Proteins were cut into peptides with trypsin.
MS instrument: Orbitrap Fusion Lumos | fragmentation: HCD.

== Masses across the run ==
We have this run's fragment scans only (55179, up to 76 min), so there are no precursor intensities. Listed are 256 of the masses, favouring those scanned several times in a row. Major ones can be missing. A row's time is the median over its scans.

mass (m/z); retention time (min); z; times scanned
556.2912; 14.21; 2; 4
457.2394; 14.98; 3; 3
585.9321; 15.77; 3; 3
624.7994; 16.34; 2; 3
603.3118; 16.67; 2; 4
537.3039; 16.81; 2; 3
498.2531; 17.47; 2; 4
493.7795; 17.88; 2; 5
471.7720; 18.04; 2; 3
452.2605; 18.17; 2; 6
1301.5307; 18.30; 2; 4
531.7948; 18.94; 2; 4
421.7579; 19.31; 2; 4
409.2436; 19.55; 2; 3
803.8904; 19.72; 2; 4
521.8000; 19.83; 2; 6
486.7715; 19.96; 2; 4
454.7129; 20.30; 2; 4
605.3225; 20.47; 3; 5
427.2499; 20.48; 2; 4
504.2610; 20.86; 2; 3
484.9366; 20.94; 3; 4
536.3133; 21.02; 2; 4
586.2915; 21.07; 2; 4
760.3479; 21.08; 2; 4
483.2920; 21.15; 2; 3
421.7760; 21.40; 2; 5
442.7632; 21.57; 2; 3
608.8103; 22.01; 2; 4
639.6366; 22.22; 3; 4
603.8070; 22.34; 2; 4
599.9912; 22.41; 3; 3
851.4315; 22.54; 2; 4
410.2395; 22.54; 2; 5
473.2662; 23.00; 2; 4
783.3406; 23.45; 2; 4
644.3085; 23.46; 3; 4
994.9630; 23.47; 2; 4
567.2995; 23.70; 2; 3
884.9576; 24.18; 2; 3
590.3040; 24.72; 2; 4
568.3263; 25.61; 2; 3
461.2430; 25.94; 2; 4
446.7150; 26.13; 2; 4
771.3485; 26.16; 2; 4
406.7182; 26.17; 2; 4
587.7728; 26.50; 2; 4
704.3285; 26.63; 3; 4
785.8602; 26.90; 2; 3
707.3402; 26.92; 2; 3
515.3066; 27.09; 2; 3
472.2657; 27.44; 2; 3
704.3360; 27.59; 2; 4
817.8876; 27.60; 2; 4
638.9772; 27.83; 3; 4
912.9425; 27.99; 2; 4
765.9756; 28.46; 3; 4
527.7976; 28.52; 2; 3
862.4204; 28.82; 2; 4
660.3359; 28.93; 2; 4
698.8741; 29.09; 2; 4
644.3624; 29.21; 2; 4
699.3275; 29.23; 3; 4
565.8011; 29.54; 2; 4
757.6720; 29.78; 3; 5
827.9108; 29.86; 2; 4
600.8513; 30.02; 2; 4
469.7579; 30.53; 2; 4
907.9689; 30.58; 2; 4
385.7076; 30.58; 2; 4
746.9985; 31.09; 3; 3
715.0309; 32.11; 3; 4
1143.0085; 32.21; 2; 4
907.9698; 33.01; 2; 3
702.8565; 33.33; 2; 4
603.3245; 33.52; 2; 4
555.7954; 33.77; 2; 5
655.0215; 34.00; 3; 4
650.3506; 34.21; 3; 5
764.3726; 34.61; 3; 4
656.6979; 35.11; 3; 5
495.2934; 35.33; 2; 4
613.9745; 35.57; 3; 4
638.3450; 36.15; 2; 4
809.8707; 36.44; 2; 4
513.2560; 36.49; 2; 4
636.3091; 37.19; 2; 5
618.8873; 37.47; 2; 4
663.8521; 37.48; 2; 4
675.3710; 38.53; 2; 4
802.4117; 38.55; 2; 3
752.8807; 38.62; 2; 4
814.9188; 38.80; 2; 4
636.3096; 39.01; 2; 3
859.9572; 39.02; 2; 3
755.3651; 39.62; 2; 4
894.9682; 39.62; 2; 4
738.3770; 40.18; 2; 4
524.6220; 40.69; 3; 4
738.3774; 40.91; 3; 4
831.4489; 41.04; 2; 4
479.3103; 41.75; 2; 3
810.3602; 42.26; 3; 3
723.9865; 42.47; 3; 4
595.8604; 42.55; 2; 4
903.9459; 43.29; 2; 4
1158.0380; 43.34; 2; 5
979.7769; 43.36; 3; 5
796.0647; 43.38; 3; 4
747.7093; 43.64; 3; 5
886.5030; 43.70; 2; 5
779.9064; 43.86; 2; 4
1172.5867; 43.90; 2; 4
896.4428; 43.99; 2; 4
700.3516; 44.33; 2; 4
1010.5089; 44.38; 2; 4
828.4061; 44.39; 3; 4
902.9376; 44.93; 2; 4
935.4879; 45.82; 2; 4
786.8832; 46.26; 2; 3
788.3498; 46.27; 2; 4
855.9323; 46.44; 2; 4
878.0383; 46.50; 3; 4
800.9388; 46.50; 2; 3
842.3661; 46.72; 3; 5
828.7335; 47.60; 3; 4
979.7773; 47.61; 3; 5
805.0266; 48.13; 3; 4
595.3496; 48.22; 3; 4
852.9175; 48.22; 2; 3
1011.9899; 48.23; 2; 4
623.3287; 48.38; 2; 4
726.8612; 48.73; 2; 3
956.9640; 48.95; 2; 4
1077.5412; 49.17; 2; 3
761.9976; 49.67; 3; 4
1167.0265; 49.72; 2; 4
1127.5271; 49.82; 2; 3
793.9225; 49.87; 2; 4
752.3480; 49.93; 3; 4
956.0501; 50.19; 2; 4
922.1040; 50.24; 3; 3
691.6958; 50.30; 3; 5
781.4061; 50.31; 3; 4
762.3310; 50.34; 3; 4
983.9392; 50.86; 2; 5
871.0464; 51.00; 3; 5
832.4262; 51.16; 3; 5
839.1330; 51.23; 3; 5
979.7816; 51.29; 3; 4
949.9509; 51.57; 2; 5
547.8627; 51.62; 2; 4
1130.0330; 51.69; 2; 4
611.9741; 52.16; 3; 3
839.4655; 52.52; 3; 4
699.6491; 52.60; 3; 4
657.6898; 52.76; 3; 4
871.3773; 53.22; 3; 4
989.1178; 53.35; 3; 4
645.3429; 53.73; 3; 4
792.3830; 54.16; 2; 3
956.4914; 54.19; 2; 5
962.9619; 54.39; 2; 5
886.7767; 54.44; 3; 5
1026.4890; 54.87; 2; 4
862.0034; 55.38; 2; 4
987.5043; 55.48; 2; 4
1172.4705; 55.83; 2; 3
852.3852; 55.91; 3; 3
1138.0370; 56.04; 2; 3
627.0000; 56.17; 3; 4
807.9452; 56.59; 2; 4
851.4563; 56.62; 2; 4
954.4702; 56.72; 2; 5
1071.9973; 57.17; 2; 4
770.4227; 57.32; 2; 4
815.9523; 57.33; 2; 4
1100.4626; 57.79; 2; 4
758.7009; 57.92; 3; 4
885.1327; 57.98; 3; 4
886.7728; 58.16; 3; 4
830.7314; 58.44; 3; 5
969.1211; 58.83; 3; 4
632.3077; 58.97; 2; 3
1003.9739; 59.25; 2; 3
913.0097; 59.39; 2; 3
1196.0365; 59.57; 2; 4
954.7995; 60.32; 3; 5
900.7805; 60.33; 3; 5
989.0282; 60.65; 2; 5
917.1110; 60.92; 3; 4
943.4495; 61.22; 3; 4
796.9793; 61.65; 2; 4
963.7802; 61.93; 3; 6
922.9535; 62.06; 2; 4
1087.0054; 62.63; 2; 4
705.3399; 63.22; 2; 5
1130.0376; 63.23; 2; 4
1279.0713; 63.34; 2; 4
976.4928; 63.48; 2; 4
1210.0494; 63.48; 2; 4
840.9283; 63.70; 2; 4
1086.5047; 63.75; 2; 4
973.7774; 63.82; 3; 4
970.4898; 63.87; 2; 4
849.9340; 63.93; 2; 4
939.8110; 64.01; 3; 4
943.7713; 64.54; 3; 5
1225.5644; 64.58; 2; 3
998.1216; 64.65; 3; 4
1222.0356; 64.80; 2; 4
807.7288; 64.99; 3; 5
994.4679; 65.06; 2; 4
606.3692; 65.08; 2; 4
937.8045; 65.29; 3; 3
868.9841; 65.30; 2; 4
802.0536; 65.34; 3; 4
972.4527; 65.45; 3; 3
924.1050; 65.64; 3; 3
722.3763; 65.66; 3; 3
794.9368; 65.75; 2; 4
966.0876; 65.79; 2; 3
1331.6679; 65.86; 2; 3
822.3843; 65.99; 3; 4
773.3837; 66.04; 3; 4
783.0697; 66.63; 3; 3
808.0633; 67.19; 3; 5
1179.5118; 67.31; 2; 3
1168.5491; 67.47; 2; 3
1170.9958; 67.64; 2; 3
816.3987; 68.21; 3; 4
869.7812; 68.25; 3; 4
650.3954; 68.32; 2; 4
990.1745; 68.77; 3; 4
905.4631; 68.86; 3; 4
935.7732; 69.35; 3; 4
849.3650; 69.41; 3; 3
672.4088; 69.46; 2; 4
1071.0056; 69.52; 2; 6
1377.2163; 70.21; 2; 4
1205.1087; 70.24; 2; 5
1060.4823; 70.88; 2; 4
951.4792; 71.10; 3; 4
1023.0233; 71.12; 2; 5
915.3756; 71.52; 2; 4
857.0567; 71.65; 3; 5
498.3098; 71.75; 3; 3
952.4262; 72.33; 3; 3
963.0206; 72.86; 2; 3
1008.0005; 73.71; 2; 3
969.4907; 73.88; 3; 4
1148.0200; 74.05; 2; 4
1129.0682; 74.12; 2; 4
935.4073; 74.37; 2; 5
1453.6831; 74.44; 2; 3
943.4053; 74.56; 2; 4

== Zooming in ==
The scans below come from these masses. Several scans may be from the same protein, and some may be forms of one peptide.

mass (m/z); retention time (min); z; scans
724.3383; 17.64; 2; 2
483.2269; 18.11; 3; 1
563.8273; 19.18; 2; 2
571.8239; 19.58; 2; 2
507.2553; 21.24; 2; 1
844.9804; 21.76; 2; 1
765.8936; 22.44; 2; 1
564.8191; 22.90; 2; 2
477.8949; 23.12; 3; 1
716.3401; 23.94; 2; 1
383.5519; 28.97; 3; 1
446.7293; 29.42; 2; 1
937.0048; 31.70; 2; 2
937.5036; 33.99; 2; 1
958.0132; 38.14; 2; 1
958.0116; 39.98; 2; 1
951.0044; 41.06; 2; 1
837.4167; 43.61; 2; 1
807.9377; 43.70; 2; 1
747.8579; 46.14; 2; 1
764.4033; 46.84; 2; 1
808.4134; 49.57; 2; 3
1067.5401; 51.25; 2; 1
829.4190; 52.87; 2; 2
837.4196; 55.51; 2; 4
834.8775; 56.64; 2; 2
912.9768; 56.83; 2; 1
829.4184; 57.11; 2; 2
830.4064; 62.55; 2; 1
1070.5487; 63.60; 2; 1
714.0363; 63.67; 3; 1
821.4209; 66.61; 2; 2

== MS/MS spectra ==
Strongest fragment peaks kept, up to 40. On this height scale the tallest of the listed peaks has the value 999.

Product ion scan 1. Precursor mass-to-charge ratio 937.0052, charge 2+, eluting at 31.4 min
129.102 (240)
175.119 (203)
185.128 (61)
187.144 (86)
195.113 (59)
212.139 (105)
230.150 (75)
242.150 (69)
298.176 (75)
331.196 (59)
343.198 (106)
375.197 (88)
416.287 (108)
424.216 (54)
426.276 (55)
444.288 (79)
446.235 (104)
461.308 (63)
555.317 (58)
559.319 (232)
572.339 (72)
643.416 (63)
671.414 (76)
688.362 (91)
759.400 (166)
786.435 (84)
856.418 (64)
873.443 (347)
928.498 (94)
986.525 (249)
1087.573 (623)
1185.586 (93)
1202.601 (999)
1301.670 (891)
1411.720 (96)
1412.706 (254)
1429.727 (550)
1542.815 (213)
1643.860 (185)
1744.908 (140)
Assignments:
* 175.119 = y1
* 185.128 = int. LA
* 212.139 = b2-18
* 230.150 = b2
* 242.150 = int. LQ
* 331.196 = b3
* 343.198 = int. TLQ
* 375.197 = y3
* 446.235 = y4
* 555.317 = b5-17
* 559.319 = y5
* 572.339 = b5
* 643.416 = a6
* 671.414 = b6
* 688.362 = y6
* 759.400 = y7
* 786.435 = b7
* 856.418 = y8-17
* 873.443 = y8
* 928.498 = prec-17(2+)
* 986.525 = y9
* 1087.573 = y10
* 1202.601 = y11
* 1301.670 = y12
* 1411.720 = y13-18
* 1412.706 = y13-17
* 1429.727 = y13
* 1542.815 = y14
* 1643.860 = y15
* 1744.908 = y16
Assignment: KTTLQVDTLNAELAAER
How sure: 99%
Close rivals: nothing close

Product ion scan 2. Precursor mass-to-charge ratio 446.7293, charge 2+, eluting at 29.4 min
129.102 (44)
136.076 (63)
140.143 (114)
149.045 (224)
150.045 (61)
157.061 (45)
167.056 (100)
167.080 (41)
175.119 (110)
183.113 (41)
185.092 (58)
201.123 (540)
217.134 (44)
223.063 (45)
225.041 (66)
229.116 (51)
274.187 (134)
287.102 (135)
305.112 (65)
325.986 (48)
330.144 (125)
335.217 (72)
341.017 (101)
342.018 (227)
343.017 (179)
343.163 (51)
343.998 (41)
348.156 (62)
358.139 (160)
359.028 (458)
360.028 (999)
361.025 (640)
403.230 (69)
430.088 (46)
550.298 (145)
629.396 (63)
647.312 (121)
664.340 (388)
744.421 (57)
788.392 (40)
Assignments:
* 175.119 = y1
* 201.123 = a2
* 229.116 = b2
* 274.187 = y2
* 343.163 = b3
* 403.230 = y3
* 550.298 = y4
* 647.312 = y5-17
* 664.340 = y5
Assignment: DLNFEVR
How sure: 99%
Close rivals: nothing close

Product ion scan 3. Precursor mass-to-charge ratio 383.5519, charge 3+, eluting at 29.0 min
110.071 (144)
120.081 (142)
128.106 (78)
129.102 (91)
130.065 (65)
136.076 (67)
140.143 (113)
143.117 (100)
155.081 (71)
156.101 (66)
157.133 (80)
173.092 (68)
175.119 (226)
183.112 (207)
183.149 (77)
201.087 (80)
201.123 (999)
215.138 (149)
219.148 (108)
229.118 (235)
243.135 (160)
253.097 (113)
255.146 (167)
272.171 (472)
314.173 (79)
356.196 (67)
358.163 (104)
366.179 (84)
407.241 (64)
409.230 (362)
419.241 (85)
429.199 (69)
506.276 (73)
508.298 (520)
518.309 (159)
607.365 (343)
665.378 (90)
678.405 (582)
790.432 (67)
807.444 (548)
Assignments:
* 110.071 = Imm-H
* 173.092 = int. EA-28
* 175.119 = y1
* 201.087 = int. EA
* 201.123 = a2
* 215.138 = int. IE-28
* 229.118 = b2
* 243.135 = int. IE
* 255.146 = y2-17
* 272.171 = y2
* 314.173 = int. IEA
* 358.163 = int. DIE
* 407.241 = int. AVVH
* 409.230 = y3
* 429.199 = int. DIEA
* 508.298 = y4
* 607.365 = y5
* 678.405 = y6
* 807.444 = y7
Assignment: LDIEAVVHPR
How sure: 99%
Close rivals: nothing close

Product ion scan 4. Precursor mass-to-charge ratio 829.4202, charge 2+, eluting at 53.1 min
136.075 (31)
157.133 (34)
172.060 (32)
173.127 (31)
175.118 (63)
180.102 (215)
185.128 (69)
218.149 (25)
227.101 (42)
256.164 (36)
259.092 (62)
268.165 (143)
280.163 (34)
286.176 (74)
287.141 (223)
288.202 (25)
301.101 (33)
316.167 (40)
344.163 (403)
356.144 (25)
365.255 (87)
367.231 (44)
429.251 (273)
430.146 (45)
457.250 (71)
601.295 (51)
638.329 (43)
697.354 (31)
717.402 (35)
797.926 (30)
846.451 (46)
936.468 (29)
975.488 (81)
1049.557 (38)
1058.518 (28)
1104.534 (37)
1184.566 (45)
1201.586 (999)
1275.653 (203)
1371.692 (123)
Assignments:
* 175.118 = y1
* 227.101 = int. PE
* 259.092 = int. EE
* 268.165 = int. GIP
* 280.163 = b3-64
* 287.141 = b2
* 288.202 = y2
* 316.167 = a3
* 344.163 = b3
* 356.144 = int. PEE
* 429.251 = a4
* 457.250 = b4
* 601.295 = y10(2+)
* 717.402 = y6
* 846.451 = y7
* 975.488 = y8
* 1104.534 = y9
* 1184.566 = y10-17
* 1201.586 = y10
* 1371.692 = y12
Assignment: [+26.0157]-IM[+15.9949]GIPEEEQMGLLR
How sure: 90%
Close rivals: nothing close

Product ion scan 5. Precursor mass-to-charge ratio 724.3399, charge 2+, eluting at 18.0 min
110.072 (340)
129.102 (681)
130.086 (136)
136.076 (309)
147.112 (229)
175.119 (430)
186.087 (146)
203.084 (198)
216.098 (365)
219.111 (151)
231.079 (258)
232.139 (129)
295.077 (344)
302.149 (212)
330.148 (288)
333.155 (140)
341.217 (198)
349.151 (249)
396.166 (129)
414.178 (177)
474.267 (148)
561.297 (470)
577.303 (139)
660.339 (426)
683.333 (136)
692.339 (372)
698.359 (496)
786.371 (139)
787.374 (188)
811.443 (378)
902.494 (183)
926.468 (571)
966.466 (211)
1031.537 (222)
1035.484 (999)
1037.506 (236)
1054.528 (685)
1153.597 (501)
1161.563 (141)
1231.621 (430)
Assignments:
* 110.072 = Imm-H
* 175.119 = y1
* 231.079 = b2-64
* 295.077 = b2
* 330.148 = b3-64
* 474.267 = y4
* 561.297 = y5
* 577.303 = y10(2+)
* 692.339 = prec-64(2+)
* 698.359 = y6
* 811.443 = y7
* 926.468 = y8
* 1037.506 = y9-17
* 1054.528 = y9
* 1153.597 = y10
Assignment: M[+15.9949]M[+15.9949]VQDLHSALDR
How sure: 99%
Close rivals: nothing close

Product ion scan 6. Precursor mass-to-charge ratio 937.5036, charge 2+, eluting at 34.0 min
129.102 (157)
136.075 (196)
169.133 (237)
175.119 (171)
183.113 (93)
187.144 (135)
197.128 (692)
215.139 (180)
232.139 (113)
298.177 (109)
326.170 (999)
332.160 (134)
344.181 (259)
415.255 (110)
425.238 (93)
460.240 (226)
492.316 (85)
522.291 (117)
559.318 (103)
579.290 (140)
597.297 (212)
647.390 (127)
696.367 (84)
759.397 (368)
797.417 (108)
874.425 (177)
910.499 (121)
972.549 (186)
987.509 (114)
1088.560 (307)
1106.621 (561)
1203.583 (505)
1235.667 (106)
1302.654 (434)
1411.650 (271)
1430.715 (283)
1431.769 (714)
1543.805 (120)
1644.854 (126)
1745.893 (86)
Against scan 1, the neutral mass is about 1.00 Da heavier. Shared peaks include scan 1's y1, y5 and y7. Moved by the same mass: scan 1's y8 to 874.425, y9 to 987.509, y10 to 1088.560, y11 to 1203.583, y12 to 1302.654.
Assignments:
* 175.119 = y1
* 559.318 = y5
* 759.397 = y7
* 874.425 = y8
* 987.509 = y9
* 1088.560 = y10
* 1203.583 = y11
* 1302.654 = y12
* 1430.715 = y13
* 1543.805 = y14
* 1644.854 = y15
* 1745.893 = y16
Assignment: KTTLQVDTLN[+0.9840]AELAAER
How sure: 90%
Close rivals: nothing close

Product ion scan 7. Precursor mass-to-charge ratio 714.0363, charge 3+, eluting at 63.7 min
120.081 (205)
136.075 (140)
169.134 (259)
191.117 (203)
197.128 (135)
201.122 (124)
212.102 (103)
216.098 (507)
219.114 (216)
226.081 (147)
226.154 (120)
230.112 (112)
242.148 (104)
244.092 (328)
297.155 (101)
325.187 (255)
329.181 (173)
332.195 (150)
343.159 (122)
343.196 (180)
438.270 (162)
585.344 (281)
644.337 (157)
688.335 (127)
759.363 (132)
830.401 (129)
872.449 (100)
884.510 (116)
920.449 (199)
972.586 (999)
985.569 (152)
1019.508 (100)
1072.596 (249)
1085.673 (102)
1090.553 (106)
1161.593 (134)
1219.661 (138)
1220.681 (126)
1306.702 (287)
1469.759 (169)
Assignments:
* 120.081 = Imm-F
* 136.075 = Imm-Y
* 216.098 = a2
* 226.081 = b2-18
* 244.092 = b2
* 329.181 = int. SQL
* 343.159 = b3
* 585.344 = y5
* 884.510 = y8
* 985.569 = y9
* 1072.596 = y10
* 1219.661 = y11
* 1306.702 = y12
* 1469.759 = y13
Assignment: NEVSQLYSFSTSLVHSITK
How sure: 99%
Close rivals: nothing close
Probable co-eluting peptide: AGTLLPVIQFLQK (2+), giving b3 230.112, b4 343.196, y8 972.586, y9 1085.673

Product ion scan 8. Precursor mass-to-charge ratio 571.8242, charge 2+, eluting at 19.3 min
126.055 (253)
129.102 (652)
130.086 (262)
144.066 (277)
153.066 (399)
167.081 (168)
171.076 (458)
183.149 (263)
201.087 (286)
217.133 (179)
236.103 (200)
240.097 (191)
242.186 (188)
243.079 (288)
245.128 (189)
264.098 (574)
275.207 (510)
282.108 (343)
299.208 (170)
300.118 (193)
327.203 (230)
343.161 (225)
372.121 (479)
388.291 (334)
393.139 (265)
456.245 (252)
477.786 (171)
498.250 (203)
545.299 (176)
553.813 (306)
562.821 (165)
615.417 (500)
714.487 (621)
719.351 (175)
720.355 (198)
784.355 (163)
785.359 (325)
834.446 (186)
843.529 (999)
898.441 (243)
Assignments:
* 129.102 = y1-18
* 130.086 = y1-17
* 144.066 = a1
* 275.207 = y2
* 282.108 = b2-18
* 300.118 = b2
* 327.203 = int. VNI
* 343.161 = int. EVN
* 388.291 = y3
* 456.245 = int. EVNI
* 477.786 = y8-17(2+)
* 562.821 = prec-18(2+)
* 615.417 = y5
* 714.487 = y6
* 843.529 = y7
Assignment: [+42.0106]-EQEVNILKK
How sure: 75%
Close rivals: nothing close

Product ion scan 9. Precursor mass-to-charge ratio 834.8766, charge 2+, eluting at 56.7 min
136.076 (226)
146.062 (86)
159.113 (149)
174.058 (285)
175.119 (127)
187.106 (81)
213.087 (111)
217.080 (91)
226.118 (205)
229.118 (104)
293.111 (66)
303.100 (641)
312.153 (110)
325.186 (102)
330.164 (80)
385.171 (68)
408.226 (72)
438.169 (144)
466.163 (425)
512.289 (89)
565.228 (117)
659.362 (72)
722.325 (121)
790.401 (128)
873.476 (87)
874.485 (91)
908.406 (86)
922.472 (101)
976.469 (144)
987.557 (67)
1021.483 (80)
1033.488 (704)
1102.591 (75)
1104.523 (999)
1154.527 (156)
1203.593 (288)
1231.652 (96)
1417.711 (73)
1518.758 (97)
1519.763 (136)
Assignments:
* 136.076 = Imm-Y
* 175.119 = y1
* 213.087 = b2-64
* 512.289 = y4
* 659.362 = y5
* 790.401 = y6
* 976.469 = y8
* 1033.488 = y9
Assignment: M[+15.9949]EYVPGGEMFSHLR
How sure: 60%
Close rivals: MEYVP[+15.9949]GGEMFSHLR (20%)
The peaks do not settle the modification site.

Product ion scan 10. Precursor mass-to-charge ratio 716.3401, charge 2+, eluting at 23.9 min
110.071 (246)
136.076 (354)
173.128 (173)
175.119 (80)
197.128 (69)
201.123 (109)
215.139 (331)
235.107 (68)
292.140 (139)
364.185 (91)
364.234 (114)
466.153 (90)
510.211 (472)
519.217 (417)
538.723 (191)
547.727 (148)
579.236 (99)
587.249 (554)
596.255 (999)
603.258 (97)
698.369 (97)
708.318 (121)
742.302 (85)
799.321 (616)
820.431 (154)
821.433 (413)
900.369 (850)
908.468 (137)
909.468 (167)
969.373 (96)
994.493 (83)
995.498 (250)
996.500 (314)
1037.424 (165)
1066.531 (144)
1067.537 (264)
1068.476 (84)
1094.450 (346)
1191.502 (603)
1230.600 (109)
Assignments:
* 110.071 = Imm-H
* 175.119 = y1
* 698.369 = y6
* 908.468 = y8-18
Assignment: M[+15.9949]MVQDLHSALDR
How sure: 35%
Close rivals: MM[+15.9949]VQDLHSALDR (20%); EMPPLRGGDDTSR picked at isotope +1 (5%)

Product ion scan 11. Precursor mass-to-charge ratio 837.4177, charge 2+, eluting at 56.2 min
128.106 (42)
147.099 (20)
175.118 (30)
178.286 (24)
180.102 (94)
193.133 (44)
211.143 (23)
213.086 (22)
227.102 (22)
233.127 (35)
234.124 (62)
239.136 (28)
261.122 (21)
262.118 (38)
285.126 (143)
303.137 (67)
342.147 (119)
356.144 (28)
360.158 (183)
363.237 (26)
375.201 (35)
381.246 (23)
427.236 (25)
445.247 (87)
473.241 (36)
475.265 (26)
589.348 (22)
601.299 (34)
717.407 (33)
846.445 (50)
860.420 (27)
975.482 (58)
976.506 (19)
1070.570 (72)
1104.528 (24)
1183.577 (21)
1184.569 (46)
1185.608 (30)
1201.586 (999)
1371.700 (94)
Compared with scan 4, this peptide measures about 15.99 Da heavier. Recurring here: that scan's y1, y6, y7, y8, y9, y10, y10(2+) and y12. Shifted by that mass: that scan's b2 to 303.137, b3 to 360.158, b4 to 473.241.
Assignments:
* 128.106 = a1
* 175.118 = y1
* 211.143 = int. IP
* 227.102 = int. PE
* 239.136 = b2-64
* 285.126 = b2-18
* 303.137 = b2
* 342.147 = b3-18
* 356.144 = int. PEE
* 360.158 = b3
* 445.247 = a4
* 473.241 = b4
* 589.348 = y5
* 601.299 = y10(2+)
* 717.407 = y6
* 846.445 = y7
* 975.482 = y8
* 1104.528 = y9
* 1183.577 = y10-18
* 1184.569 = y10-17
* 1201.586 = y10
* 1371.700 = y12
Assignment: [+42.0106]-IM[+15.9949]GIPEEEQMGLLR
How sure: 85%
Close rivals: nothing close

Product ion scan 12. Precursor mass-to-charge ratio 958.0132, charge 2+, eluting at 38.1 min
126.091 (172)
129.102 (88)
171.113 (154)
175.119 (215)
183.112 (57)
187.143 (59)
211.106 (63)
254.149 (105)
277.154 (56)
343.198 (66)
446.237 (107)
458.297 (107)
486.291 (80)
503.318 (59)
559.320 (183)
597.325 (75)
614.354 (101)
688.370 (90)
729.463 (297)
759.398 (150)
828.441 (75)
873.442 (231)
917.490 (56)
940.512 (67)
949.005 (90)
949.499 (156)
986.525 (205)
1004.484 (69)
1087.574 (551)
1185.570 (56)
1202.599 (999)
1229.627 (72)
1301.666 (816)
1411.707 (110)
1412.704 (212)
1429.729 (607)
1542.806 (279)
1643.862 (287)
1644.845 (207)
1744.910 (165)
Relative to scan 1, the neutral mass is about 42.02 Da heavier. The peaks in common include that scan's y9, y10, y11, y12, y13, y14, y15 and y16. Moved by the same mass: scan 1's b5 to 614.354, b7 to 828.441.
Assignments:
* 171.113 = b1
* 175.119 = y1
* 254.149 = b2-18
* 343.198 = int. TLQ
* 446.237 = y4
* 458.297 = a4
* 486.291 = b4
* 559.320 = y5
* 597.325 = b5-17
* 614.354 = b5
* 688.370 = y6
* 759.398 = y7
* 828.441 = b7
* 873.442 = y8
* 949.005 = prec-18(2+)
* 949.499 = prec-17(2+)
* 986.525 = y9
* 1087.574 = y10
* 1185.570 = y11-17
* 1202.599 = y11
* 1301.666 = y12
* 1411.707 = y13-18
* 1412.704 = y13-17
* 1429.729 = y13
* 1542.806 = y14
* 1643.862 = y15
* 1744.910 = y16
Assignment: [+42.0106]-KTTLQVDTLNAELAAER
How sure: 90%
Close rivals: nothing close

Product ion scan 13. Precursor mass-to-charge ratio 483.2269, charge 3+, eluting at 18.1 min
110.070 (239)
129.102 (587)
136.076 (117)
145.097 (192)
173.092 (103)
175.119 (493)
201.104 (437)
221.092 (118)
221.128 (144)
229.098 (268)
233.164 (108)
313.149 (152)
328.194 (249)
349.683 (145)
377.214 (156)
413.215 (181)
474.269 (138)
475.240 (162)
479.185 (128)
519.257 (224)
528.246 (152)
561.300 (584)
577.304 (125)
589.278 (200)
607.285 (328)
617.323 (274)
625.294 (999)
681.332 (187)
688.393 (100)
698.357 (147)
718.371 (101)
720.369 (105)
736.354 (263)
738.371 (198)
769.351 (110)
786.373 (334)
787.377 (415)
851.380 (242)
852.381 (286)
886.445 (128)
The same neutral mass as scan 5, at another charge and at about the same time. Recurring here: scan 5's y1, y4, y5, y6 and y10(2+).
Assignments:
* 110.070 = Imm-H
* 175.119 = y1
* 349.683 = y6(2+)
* 474.269 = y4
* 519.257 = y9-17(2+)
* 561.300 = y5
* 577.304 = y10(2+)
* 681.332 = y6-17
* 698.357 = y6
Assignment: M[+15.9949]M[+15.9949]VQDLHSALDR
How sure: 90%
Close rivals: nothing close

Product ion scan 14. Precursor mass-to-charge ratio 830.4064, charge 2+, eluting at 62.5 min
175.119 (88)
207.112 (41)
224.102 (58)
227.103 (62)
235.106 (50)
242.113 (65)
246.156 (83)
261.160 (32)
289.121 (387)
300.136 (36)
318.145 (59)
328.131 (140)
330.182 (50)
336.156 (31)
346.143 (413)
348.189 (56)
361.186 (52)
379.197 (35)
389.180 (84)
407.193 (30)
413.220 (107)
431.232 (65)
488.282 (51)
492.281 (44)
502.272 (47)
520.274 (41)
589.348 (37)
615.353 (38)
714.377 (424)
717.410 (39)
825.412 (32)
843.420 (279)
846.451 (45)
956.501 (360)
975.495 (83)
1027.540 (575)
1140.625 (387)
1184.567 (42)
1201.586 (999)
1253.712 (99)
Compared with scan 4, this peptide measures about 1.97 Da heavier. Recurring here: scan 4's y1, y6, y7, y8 and y10. Shifted by that mass: that scan's b2 to 289.121, b3 to 346.143.
Assignments:
* 175.119 = y1
* 227.103 = int. PE
* 289.121 = b2
* 318.145 = a3
* 328.131 = b3-18
* 346.143 = b3
* 492.281 = b5-64
* 589.348 = y5
* 717.410 = y6
* 846.451 = y7
* 975.495 = y8
* 1184.567 = y10-17
* 1201.586 = y10
Assignment: [+27.9949]-IM[+15.9949]GIPEEEQMGLLR
How sure: 90%
Close rivals: nothing close

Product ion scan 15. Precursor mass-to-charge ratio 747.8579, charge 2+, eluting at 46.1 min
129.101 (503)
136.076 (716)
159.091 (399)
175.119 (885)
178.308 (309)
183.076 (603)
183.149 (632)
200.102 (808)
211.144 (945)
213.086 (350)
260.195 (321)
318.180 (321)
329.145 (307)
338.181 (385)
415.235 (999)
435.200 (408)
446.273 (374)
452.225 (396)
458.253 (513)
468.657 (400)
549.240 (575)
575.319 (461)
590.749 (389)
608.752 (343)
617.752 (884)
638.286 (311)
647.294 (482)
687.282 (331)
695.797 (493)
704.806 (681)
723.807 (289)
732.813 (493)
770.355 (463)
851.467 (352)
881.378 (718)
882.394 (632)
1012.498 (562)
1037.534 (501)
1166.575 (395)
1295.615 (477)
Assignments:
* 129.101 = y1-18
* 136.076 = Imm-Y
* 159.091 = Imm-W
* 183.076 = b2-17
* 200.102 = b2
* 260.195 = y2
* 329.145 = b3
* 446.273 = y3
* 575.319 = y4
* 851.467 = y6
* 1037.534 = y8
* 1166.575 = y9
* 1295.615 = y10
Assignment: AQEEADYIEWLK
How sure: 99%
Close rivals: nothing close

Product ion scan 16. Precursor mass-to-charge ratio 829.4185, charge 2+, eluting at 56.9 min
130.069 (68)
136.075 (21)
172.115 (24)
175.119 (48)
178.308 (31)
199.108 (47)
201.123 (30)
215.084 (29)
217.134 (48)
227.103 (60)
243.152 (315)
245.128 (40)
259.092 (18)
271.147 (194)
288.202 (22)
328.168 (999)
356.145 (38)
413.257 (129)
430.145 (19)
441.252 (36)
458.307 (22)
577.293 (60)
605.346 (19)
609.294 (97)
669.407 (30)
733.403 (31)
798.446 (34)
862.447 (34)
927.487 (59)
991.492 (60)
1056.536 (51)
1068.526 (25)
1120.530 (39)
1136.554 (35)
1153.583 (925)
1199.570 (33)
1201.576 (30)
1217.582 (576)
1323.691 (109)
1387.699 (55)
Assignments:
* 175.119 = y1
* 199.108 = int. PE-28
* 227.103 = int. PE
* 243.152 = a2
* 259.092 = int. EE
* 271.147 = b2
* 288.202 = y2
* 328.168 = b3
* 356.145 = int. PEE
* 413.257 = a4
* 441.252 = b4
* 458.307 = y4
* 577.293 = y10-64(2+)
* 605.346 = y5
* 609.294 = y10(2+)
* 669.407 = y6-64
* 733.403 = y6
* 798.446 = y7-64
* 862.447 = y7
* 927.487 = y8-64
* 991.492 = y8
* 1056.536 = y9-64
* 1120.530 = y9
* 1153.583 = y10-64
* 1199.570 = y10-18
* 1217.582 = y10
* 1323.691 = y12-64
* 1387.699 = y12
Assignment: [+26.0157]-IMGIPEEEQM[+15.9949]GLLR
How sure: 85%
Close rivals: nothing close

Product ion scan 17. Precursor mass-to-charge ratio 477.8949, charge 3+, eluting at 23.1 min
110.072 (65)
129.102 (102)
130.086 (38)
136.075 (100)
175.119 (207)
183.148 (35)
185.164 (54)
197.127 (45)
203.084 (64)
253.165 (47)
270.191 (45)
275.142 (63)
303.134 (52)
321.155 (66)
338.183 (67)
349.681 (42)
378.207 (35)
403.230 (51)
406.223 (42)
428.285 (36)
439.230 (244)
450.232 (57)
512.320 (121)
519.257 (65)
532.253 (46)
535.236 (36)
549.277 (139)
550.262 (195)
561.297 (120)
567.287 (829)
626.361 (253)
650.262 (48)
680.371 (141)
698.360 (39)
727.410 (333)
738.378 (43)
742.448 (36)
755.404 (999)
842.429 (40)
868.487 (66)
Against scan 13, this peptide measures about 16.00 Da lighter. The peaks in common include scan 13's y1, y5, y6 and y6(2+).
Assignments:
* 110.072 = Imm-H
* 175.119 = y1
* 349.681 = y6(2+)
* 403.230 = y3
* 406.223 = y7(2+)
* 519.257 = y9-17(2+)
* 561.297 = y5
* 698.360 = y6
Assignment: M[+15.9949]MVQDLHSALDR
How sure: 55%
Close rivals: MM[+15.9949]VQDLHSALDR (35%)
The peaks do not settle the modification site.

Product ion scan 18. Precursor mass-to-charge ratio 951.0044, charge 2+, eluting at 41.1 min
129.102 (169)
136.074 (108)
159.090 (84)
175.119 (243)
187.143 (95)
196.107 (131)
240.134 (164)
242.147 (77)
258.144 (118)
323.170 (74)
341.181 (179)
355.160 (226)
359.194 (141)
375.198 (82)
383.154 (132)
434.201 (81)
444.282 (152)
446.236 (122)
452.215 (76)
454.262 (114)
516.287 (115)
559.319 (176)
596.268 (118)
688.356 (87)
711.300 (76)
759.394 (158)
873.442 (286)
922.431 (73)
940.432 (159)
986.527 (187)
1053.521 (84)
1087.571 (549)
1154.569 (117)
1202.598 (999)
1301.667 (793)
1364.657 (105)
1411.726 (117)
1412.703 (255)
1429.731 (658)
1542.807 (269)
Against scan 1, the neutral mass is about 28.00 Da heavier. Recurring here: scan 1's y7, y8, y9, y10, y11, y12, y13 and y14. Shifted by that mass: that scan's b2 to 258.144, b3 to 359.194.
Assignments:
* 129.102 = a1
* 175.119 = y1
* 240.134 = b2-18
* 242.147 = int. LQ
* 258.144 = b2
* 341.181 = b3-18
* 359.194 = b3
* 375.198 = y3
* 446.236 = y4
* 454.262 = b4-18
* 559.319 = y5
* 688.356 = y6
* 759.394 = y7
* 873.442 = y8
* 986.527 = y9
* 1087.571 = y10
* 1202.598 = y11
* 1301.667 = y12
* 1411.726 = y13-18
* 1412.703 = y13-17
* 1429.731 = y13
* 1542.807 = y14
Assignment: K[+27.9949]TTLQVDTLNAELAAER
How sure: 65%
Close rivals: [+27.9949]-KTTLQVDTLNAELAAER (20%)
The peaks do not settle the modification site.

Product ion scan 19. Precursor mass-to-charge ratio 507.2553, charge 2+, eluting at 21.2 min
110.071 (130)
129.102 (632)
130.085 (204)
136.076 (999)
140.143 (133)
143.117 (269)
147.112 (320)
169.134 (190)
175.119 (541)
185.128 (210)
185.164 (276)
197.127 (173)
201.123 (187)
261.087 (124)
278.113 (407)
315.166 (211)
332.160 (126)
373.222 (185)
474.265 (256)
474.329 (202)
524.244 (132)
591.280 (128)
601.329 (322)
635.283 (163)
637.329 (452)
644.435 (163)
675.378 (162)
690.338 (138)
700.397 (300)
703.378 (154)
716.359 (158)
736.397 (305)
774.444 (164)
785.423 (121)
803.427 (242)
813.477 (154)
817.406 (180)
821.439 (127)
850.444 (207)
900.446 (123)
Assignments:
* 136.076 = Imm-Y
* 175.119 = y1
* 261.087 = b2-17
* 278.113 = b2
* 474.265 = y4
* 637.329 = y5
* 736.397 = y6
* 850.444 = y7
Assignment: YNVYVAER
How sure: 99%
Close rivals: nothing close

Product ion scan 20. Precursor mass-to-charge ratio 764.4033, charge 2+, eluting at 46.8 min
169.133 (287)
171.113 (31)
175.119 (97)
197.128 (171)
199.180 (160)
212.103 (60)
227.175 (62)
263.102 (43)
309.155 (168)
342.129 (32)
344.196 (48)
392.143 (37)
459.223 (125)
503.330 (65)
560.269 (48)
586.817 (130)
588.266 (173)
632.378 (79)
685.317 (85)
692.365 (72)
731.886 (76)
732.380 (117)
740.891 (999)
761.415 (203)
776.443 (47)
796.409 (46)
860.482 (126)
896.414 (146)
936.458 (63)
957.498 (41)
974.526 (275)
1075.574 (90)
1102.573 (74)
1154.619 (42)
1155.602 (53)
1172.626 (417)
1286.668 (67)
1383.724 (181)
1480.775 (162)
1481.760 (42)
Assignments:
* 309.155 = b4-18
* 1102.573 = y10
Assignment: GPATVDLELDALEGK
How sure: 60%
Close rivals: LTEKM[+15.9949]LKGSSGFGR picked at isotope +1 (5%)
The evidence is split between these peptides.

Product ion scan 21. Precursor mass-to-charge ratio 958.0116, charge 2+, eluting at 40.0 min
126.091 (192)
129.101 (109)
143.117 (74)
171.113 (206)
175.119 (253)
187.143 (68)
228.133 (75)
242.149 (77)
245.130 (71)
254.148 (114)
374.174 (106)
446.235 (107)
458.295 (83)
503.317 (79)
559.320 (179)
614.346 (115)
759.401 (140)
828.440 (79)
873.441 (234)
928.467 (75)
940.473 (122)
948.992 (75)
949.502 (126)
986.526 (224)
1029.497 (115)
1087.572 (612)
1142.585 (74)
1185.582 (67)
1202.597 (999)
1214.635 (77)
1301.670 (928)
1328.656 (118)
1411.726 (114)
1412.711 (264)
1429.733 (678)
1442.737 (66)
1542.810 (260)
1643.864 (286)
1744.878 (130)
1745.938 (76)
The same precursor as scan 12, but 2 min later. Recurring here: scan 12's y8, y9, y10, y11, y12, y13, y14 and y15.
Assignments:
* 143.117 = a1
* 171.113 = b1
* 175.119 = y1
* 228.133 = int. QV
* 242.149 = int. LQ
* 254.148 = b2-18
* 446.235 = y4
* 559.320 = y5
* 614.346 = b5
* 759.401 = y7
* 828.440 = b7
* 873.441 = y8
* 948.992 = prec-18(2+)
* 949.502 = prec-17(2+)
* 986.526 = y9
* 1087.572 = y10
* 1185.582 = y11-17
* 1202.597 = y11
* 1301.670 = y12
* 1411.726 = y13-18
* 1412.711 = y13-17
* 1429.733 = y13
* 1542.810 = y14
* 1643.864 = y15
Assignment: [+42.0106]-KTTLQVDTLNAELAAER
How sure: 90%
Close rivals: nothing close

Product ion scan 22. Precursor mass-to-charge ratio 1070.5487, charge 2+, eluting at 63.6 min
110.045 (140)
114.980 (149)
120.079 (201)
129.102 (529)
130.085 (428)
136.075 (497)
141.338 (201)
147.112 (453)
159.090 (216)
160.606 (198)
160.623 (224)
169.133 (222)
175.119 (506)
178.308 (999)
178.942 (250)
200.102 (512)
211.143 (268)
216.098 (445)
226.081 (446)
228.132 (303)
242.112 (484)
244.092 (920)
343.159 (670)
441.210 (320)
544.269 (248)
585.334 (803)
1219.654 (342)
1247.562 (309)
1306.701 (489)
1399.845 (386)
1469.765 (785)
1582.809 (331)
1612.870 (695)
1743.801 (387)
The same neutral mass as scan 7, in a different charge state and at about the same time. The peaks in common include that scan's b2, b3, y5, y11, y12 and y13.
Assignments:
* 120.079 = Imm-F
* 129.102 = y1-18
* 130.085 = y1-17
* 136.075 = Imm-Y
* 147.112 = y1
* 216.098 = a2
* 226.081 = b2-18
* 244.092 = b2
* 343.159 = b3
* 585.334 = y5
* 1219.654 = y11
* 1306.701 = y12
* 1469.765 = y13
Assignment: NEVSQLYSFSTSLVHSITK
How sure: 90%
Close rivals: nothing close

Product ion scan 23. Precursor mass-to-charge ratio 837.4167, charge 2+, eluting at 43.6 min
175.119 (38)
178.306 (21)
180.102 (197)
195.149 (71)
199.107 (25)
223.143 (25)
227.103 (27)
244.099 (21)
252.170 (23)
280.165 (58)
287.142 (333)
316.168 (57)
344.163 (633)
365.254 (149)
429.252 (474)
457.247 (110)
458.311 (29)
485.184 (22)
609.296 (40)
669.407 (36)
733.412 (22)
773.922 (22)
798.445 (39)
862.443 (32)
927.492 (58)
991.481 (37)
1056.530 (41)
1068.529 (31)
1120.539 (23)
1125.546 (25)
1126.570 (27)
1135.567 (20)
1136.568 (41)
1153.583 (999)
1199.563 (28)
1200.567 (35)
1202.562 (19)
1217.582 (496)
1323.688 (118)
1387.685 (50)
Relative to scan 4, the neutral mass is about 15.99 Da heavier. The peaks in common include scan 4's b2, b3, b4 and y1. Moved by the same mass, divided by the ion's charge: scan 4's y7 to 862.443, y8 to 991.481, y9 to 1120.539, y10 to 1217.582, y10(2+) to 609.296.
Assignments:
* 175.119 = y1
* 199.107 = int. PE-28
* 227.103 = int. PE
* 287.142 = b2
* 316.168 = a3
* 344.163 = b3
* 429.252 = a4
* 457.247 = b4
* 458.311 = y4
* 485.184 = int. PEEE
* 609.296 = y10(2+)
* 669.407 = y6-64
* 798.445 = y7-64
* 862.443 = y7
* 927.492 = y8-64
* 991.481 = y8
* 1056.530 = y9-64
* 1120.539 = y9
* 1153.583 = y10-64
* 1199.563 = y10-18
* 1200.567 = y10-17
* 1217.582 = y10
* 1323.688 = y12-64
* 1387.685 = y12
Assignment: [+42.0106]-IMGIPEEEQM[+15.9949]GLLR
How sure: 85%
Close rivals: nothing close

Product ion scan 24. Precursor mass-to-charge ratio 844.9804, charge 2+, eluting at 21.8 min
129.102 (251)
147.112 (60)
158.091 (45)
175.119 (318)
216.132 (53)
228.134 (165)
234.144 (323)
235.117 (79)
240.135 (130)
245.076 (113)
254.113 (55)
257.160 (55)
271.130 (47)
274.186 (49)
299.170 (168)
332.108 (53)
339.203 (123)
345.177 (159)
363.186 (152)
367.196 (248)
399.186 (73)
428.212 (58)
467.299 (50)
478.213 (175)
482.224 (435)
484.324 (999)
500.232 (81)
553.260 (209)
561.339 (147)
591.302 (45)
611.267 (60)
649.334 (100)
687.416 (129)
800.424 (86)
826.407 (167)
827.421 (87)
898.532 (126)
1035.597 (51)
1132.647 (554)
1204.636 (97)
Assignments:
* 158.091 = y1-17
* 175.119 = y1
* 228.134 = b2
* 235.117 = int. PH
* 257.160 = y2-17
* 274.186 = y2
* 299.170 = b3
* 428.212 = b4
* 467.299 = y4-17
* 484.324 = y4
* 649.334 = int. PHSIVD
* 898.532 = y8
* 1035.597 = y9
* 1132.647 = y10
* 1204.636 = b11
Assignment: LNAEKPHSIVDPLVR picked at isotope +1
How sure: 99%
Close rivals: nothing close

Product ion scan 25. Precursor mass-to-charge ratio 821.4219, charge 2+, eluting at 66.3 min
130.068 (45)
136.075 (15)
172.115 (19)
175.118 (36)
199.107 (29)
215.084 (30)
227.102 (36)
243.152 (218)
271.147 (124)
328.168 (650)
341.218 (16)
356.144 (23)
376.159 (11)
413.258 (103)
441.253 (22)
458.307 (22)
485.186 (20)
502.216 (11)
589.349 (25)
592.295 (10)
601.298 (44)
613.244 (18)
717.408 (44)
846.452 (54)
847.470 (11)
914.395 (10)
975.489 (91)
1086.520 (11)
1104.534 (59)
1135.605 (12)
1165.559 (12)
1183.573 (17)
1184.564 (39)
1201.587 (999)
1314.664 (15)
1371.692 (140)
Against scan 16, this peptide measures about 15.99 Da lighter. Recurring here: that scan's b2, b3, b4, y1 and y4. Shifted by that mass: scan 16's y5 to 589.349, y6 to 717.408, y7 to 846.452, y8 to 975.489, y9 to 1104.534.
Assignments:
* 175.118 = y1
* 199.107 = int. PE-28
* 227.102 = int. PE
* 243.152 = a2
* 271.147 = b2
* 328.168 = b3
* 356.144 = int. PEE
* 413.258 = a4
* 441.253 = b4
* 458.307 = y4
* 485.186 = int. PEEE
* 589.349 = y5
* 592.295 = y10-18(2+)
* 601.298 = y10(2+)
* 613.244 = int. PEEEQ
* 717.408 = y6
* 846.452 = y7
* 975.489 = y8
* 1086.520 = y9-18
* 1104.534 = y9
* 1183.573 = y10-18
* 1184.564 = y10-17
* 1201.587 = y10
* 1314.664 = y11
* 1371.692 = y12
Assignment: [+26.0157]-IMGIPEEEQMGLLR
How sure: 85%
Close rivals: nothing close

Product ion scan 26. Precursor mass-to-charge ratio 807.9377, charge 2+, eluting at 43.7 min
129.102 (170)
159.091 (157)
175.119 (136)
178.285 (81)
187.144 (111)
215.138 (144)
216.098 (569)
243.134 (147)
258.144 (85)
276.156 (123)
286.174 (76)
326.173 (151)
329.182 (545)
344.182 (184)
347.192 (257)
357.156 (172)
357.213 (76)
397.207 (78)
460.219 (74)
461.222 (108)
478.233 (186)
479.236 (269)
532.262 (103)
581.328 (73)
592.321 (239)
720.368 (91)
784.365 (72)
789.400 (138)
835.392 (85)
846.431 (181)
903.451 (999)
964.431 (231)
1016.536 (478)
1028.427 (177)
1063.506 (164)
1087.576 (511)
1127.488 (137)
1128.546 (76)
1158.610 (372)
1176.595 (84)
Assignments:
* 175.119 = y1
* 215.138 = a2
* 243.134 = b2
* 286.174 = int. TLA
* 326.173 = b3-18
* 344.182 = b3
* 357.213 = int. TLAA
* 581.328 = b6-18
* 846.431 = y8
* 903.451 = y9
* 1016.536 = y10
* 1087.576 = y11
* 1158.610 = y12
Assignment: LETLAAIGGGELESVR
How sure: 99%
Close rivals: nothing close

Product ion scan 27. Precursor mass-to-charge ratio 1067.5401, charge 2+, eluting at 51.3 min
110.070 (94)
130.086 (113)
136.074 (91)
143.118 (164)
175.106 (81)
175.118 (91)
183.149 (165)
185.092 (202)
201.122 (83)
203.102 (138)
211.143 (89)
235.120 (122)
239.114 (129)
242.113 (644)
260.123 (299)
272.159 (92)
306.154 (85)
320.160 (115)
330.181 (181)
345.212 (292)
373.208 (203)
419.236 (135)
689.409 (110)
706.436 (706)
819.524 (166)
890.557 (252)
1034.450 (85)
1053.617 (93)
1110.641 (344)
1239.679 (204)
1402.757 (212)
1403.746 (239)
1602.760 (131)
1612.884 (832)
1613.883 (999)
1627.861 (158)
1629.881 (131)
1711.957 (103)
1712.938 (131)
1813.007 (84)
Assignments:
* 130.086 = y1-17
* 201.122 = b2
* 330.181 = b3-18
* 419.236 = b4
* 1602.760 = y15
Assignment: VTFALPDDAETEDTGVLNVK
How sure: 60%
Close rivals: nothing close

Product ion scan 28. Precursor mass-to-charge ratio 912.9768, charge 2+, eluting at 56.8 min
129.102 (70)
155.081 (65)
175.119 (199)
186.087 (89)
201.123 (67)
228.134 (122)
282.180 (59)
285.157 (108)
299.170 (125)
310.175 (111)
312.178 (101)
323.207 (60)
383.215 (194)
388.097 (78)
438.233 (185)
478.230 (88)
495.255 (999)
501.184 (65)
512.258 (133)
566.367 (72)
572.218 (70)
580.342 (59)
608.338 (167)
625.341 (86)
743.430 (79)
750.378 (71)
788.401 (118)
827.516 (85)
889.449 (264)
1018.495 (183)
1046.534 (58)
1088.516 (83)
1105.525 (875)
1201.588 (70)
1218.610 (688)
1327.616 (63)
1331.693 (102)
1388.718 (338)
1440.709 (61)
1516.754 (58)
Assignments: nothing assigned
Assignment: unknown

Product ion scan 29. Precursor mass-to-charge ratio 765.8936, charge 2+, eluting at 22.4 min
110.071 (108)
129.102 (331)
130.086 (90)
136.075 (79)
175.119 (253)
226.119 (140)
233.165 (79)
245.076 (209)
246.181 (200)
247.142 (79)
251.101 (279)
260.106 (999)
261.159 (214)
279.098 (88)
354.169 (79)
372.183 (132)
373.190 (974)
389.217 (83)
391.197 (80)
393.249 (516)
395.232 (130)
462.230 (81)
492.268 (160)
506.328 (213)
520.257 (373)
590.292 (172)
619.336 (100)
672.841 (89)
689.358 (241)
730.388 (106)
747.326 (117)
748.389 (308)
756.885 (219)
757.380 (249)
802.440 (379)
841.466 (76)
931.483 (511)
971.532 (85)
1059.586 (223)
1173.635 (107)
Assignments:
* 175.119 = y1
* 245.076 = b2
* 373.190 = y3-18
* 391.197 = y3
* 462.230 = y4
* 590.292 = y5
* 689.358 = y6
* 756.885 = prec-18(2+)
* 757.380 = prec-17(2+)
* 802.440 = y7
* 931.483 = y8
* 1059.586 = y9
* 1173.635 = y10
Assignment: EDLNKELVQASER
How sure: 99%
Close rivals: nothing close

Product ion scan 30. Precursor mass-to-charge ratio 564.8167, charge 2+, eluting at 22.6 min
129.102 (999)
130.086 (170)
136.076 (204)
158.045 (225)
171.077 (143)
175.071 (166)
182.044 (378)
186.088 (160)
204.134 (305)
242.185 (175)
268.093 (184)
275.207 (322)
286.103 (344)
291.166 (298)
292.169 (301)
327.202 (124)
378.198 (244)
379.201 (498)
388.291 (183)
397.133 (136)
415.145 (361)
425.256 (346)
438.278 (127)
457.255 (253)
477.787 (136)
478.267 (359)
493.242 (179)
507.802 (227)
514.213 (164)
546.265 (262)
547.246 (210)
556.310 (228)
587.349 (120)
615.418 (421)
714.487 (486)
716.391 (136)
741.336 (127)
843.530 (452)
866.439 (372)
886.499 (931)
Assignments:
* 129.102 = y1-18
* 130.086 = y1-17
* 158.045 = b1
* 268.093 = b2-18
* 275.207 = y2
* 286.103 = b2
* 327.202 = int. VNI
* 388.291 = y3
* 397.133 = b3-18
* 415.145 = b3
* 477.787 = y8-17(2+)
* 514.213 = b4
* 615.418 = y5
* 714.487 = y6
* 741.336 = b6
* 843.530 = y7
Assignment: [+27.9949]-EQEVNILKK
How sure: 85%
Close rivals: nothing close

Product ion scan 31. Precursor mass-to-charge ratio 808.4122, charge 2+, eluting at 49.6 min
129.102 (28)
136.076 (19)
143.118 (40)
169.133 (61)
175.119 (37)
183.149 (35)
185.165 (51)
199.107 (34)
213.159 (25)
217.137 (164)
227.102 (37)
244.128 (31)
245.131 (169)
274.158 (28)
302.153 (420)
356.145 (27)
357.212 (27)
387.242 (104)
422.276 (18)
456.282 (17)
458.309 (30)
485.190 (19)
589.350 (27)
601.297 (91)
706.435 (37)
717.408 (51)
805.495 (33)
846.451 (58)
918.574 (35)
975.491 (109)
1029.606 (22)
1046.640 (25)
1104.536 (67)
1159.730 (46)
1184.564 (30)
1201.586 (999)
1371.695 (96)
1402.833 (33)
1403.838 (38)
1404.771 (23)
Against scan 25, the neutral mass is about 26.02 Da lighter. Recurring here: that scan's y5, y6, y7, y8, y9, y10, y10(2+) and y12. Moved by the same mass: scan 25's b2 to 245.131, b3 to 302.153.
Assignments:
* 175.119 = y1
* 199.107 = int. PE-28
* 217.137 = a2
* 227.102 = int. PE
* 245.131 = b2
* 274.158 = a3
* 302.153 = b3
* 356.145 = int. PEE
* 458.309 = y4
* 485.190 = int. PEEE
* 589.350 = y5
* 601.297 = y10(2+)
* 717.408 = y6
* 846.451 = y7
* 975.491 = y8
* 1104.536 = y9
* 1184.564 = y10-17
* 1201.586 = y10
* 1371.695 = y12
Assignment: IMGIPEEEQMGLLR
How sure: 99%
Close rivals: nothing close
Probable co-eluting peptide: VISGVLQLGNIVFKK (2+), giving b2 213.159, b4 357.212, y3 422.276, b5 456.282, y7 805.495, y8 918.574, y9 1046.640, y13 1402.833

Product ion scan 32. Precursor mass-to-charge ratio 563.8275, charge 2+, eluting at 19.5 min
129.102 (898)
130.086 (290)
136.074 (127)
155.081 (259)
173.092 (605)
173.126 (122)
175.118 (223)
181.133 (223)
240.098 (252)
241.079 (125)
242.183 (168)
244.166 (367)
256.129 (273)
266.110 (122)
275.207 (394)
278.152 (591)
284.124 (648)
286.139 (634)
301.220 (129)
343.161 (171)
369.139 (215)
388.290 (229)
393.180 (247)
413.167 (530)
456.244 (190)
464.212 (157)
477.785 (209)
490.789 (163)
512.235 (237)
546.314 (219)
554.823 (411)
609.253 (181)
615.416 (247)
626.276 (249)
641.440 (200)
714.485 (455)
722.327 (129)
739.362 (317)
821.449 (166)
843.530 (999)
Against scan 30, the neutral mass is about 1.98 Da lighter. The peaks in common include scan 30's y2, y3, y5, y6 and y7. Moved by the same mass: scan 30's b2 to 284.124, b3 to 413.167, b4 to 512.235, b6 to 739.362.
Assignments:
* 129.102 = y1-18
* 130.086 = y1-17
* 256.129 = a2
* 266.110 = b2-18
* 275.207 = y2
* 284.124 = b2
* 343.161 = int. EVN
* 388.290 = y3
* 413.167 = b3
* 456.244 = int. EVNI
* 477.785 = y8-17(2+)
* 512.235 = b4
* 554.823 = prec-18(2+)
* 609.253 = b5-17
* 615.416 = y5
* 626.276 = b5
* 714.485 = y6
* 739.362 = b6
* 843.530 = y7
Assignment: [+26.0157]-EQEVNILKK
How sure: 90%
Close rivals: nothing close

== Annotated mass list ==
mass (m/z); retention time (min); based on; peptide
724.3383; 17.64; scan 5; M[+15.9949]M[+15.9949]VQDLHSALDR
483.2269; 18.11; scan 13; M[+15.9949]M[+15.9949]VQDLHSALDR
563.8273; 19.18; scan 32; [+26.0157]-EQEVNILKK
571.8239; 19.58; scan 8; [+42.0106]-EQEVNILKK (uncertain)
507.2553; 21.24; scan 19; YNVYVAER
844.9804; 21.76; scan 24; LNAEKPHSIVDPLVR picked at isotope +1
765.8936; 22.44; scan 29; EDLNKELVQASER
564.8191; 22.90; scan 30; [+27.9949]-EQEVNILKK
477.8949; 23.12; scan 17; M[+15.9949]MVQDLHSALDR (site uncertain)
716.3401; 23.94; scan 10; M[+15.9949]MVQDLHSALDR (only a guess)
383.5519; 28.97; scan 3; LDIEAVVHPR
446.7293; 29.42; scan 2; DLNFEVR
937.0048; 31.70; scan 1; KTTLQVDTLNAELAAER
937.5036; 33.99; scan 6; KTTLQVDTLN[+0.9840]AELAAER
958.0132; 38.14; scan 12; [+42.0106]-KTTLQVDTLNAELAAER
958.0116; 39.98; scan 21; [+42.0106]-KTTLQVDTLNAELAAER
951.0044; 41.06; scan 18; K[+27.9949]TTLQVDTLNAELAAER (site uncertain)
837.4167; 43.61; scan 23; [+42.0106]-IMGIPEEEQM[+15.9949]GLLR
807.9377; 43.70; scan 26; LETLAAIGGGELESVR
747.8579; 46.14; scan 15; AQEEADYIEWLK
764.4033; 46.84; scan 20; GPATVDLELDALEGK (uncertain)
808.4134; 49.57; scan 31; IMGIPEEEQMGLLR
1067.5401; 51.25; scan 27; VTFALPDDAETEDTGVLNVK (uncertain)
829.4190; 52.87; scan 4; [+26.0157]-IM[+15.9949]GIPEEEQMGLLR
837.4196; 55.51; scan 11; [+42.0106]-IM[+15.9949]GIPEEEQMGLLR
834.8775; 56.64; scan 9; M[+15.9949]EYVPGGEMFSHLR (uncertain)
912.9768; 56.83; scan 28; unassigned
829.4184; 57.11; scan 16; [+26.0157]-IMGIPEEEQM[+15.9949]GLLR
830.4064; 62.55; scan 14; [+27.9949]-IM[+15.9949]GIPEEEQMGLLR
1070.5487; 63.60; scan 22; NEVSQLYSFSTSLVHSITK
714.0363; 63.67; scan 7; NEVSQLYSFSTSLVHSITK
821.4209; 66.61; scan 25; [+26.0157]-IMGIPEEEQMGLLR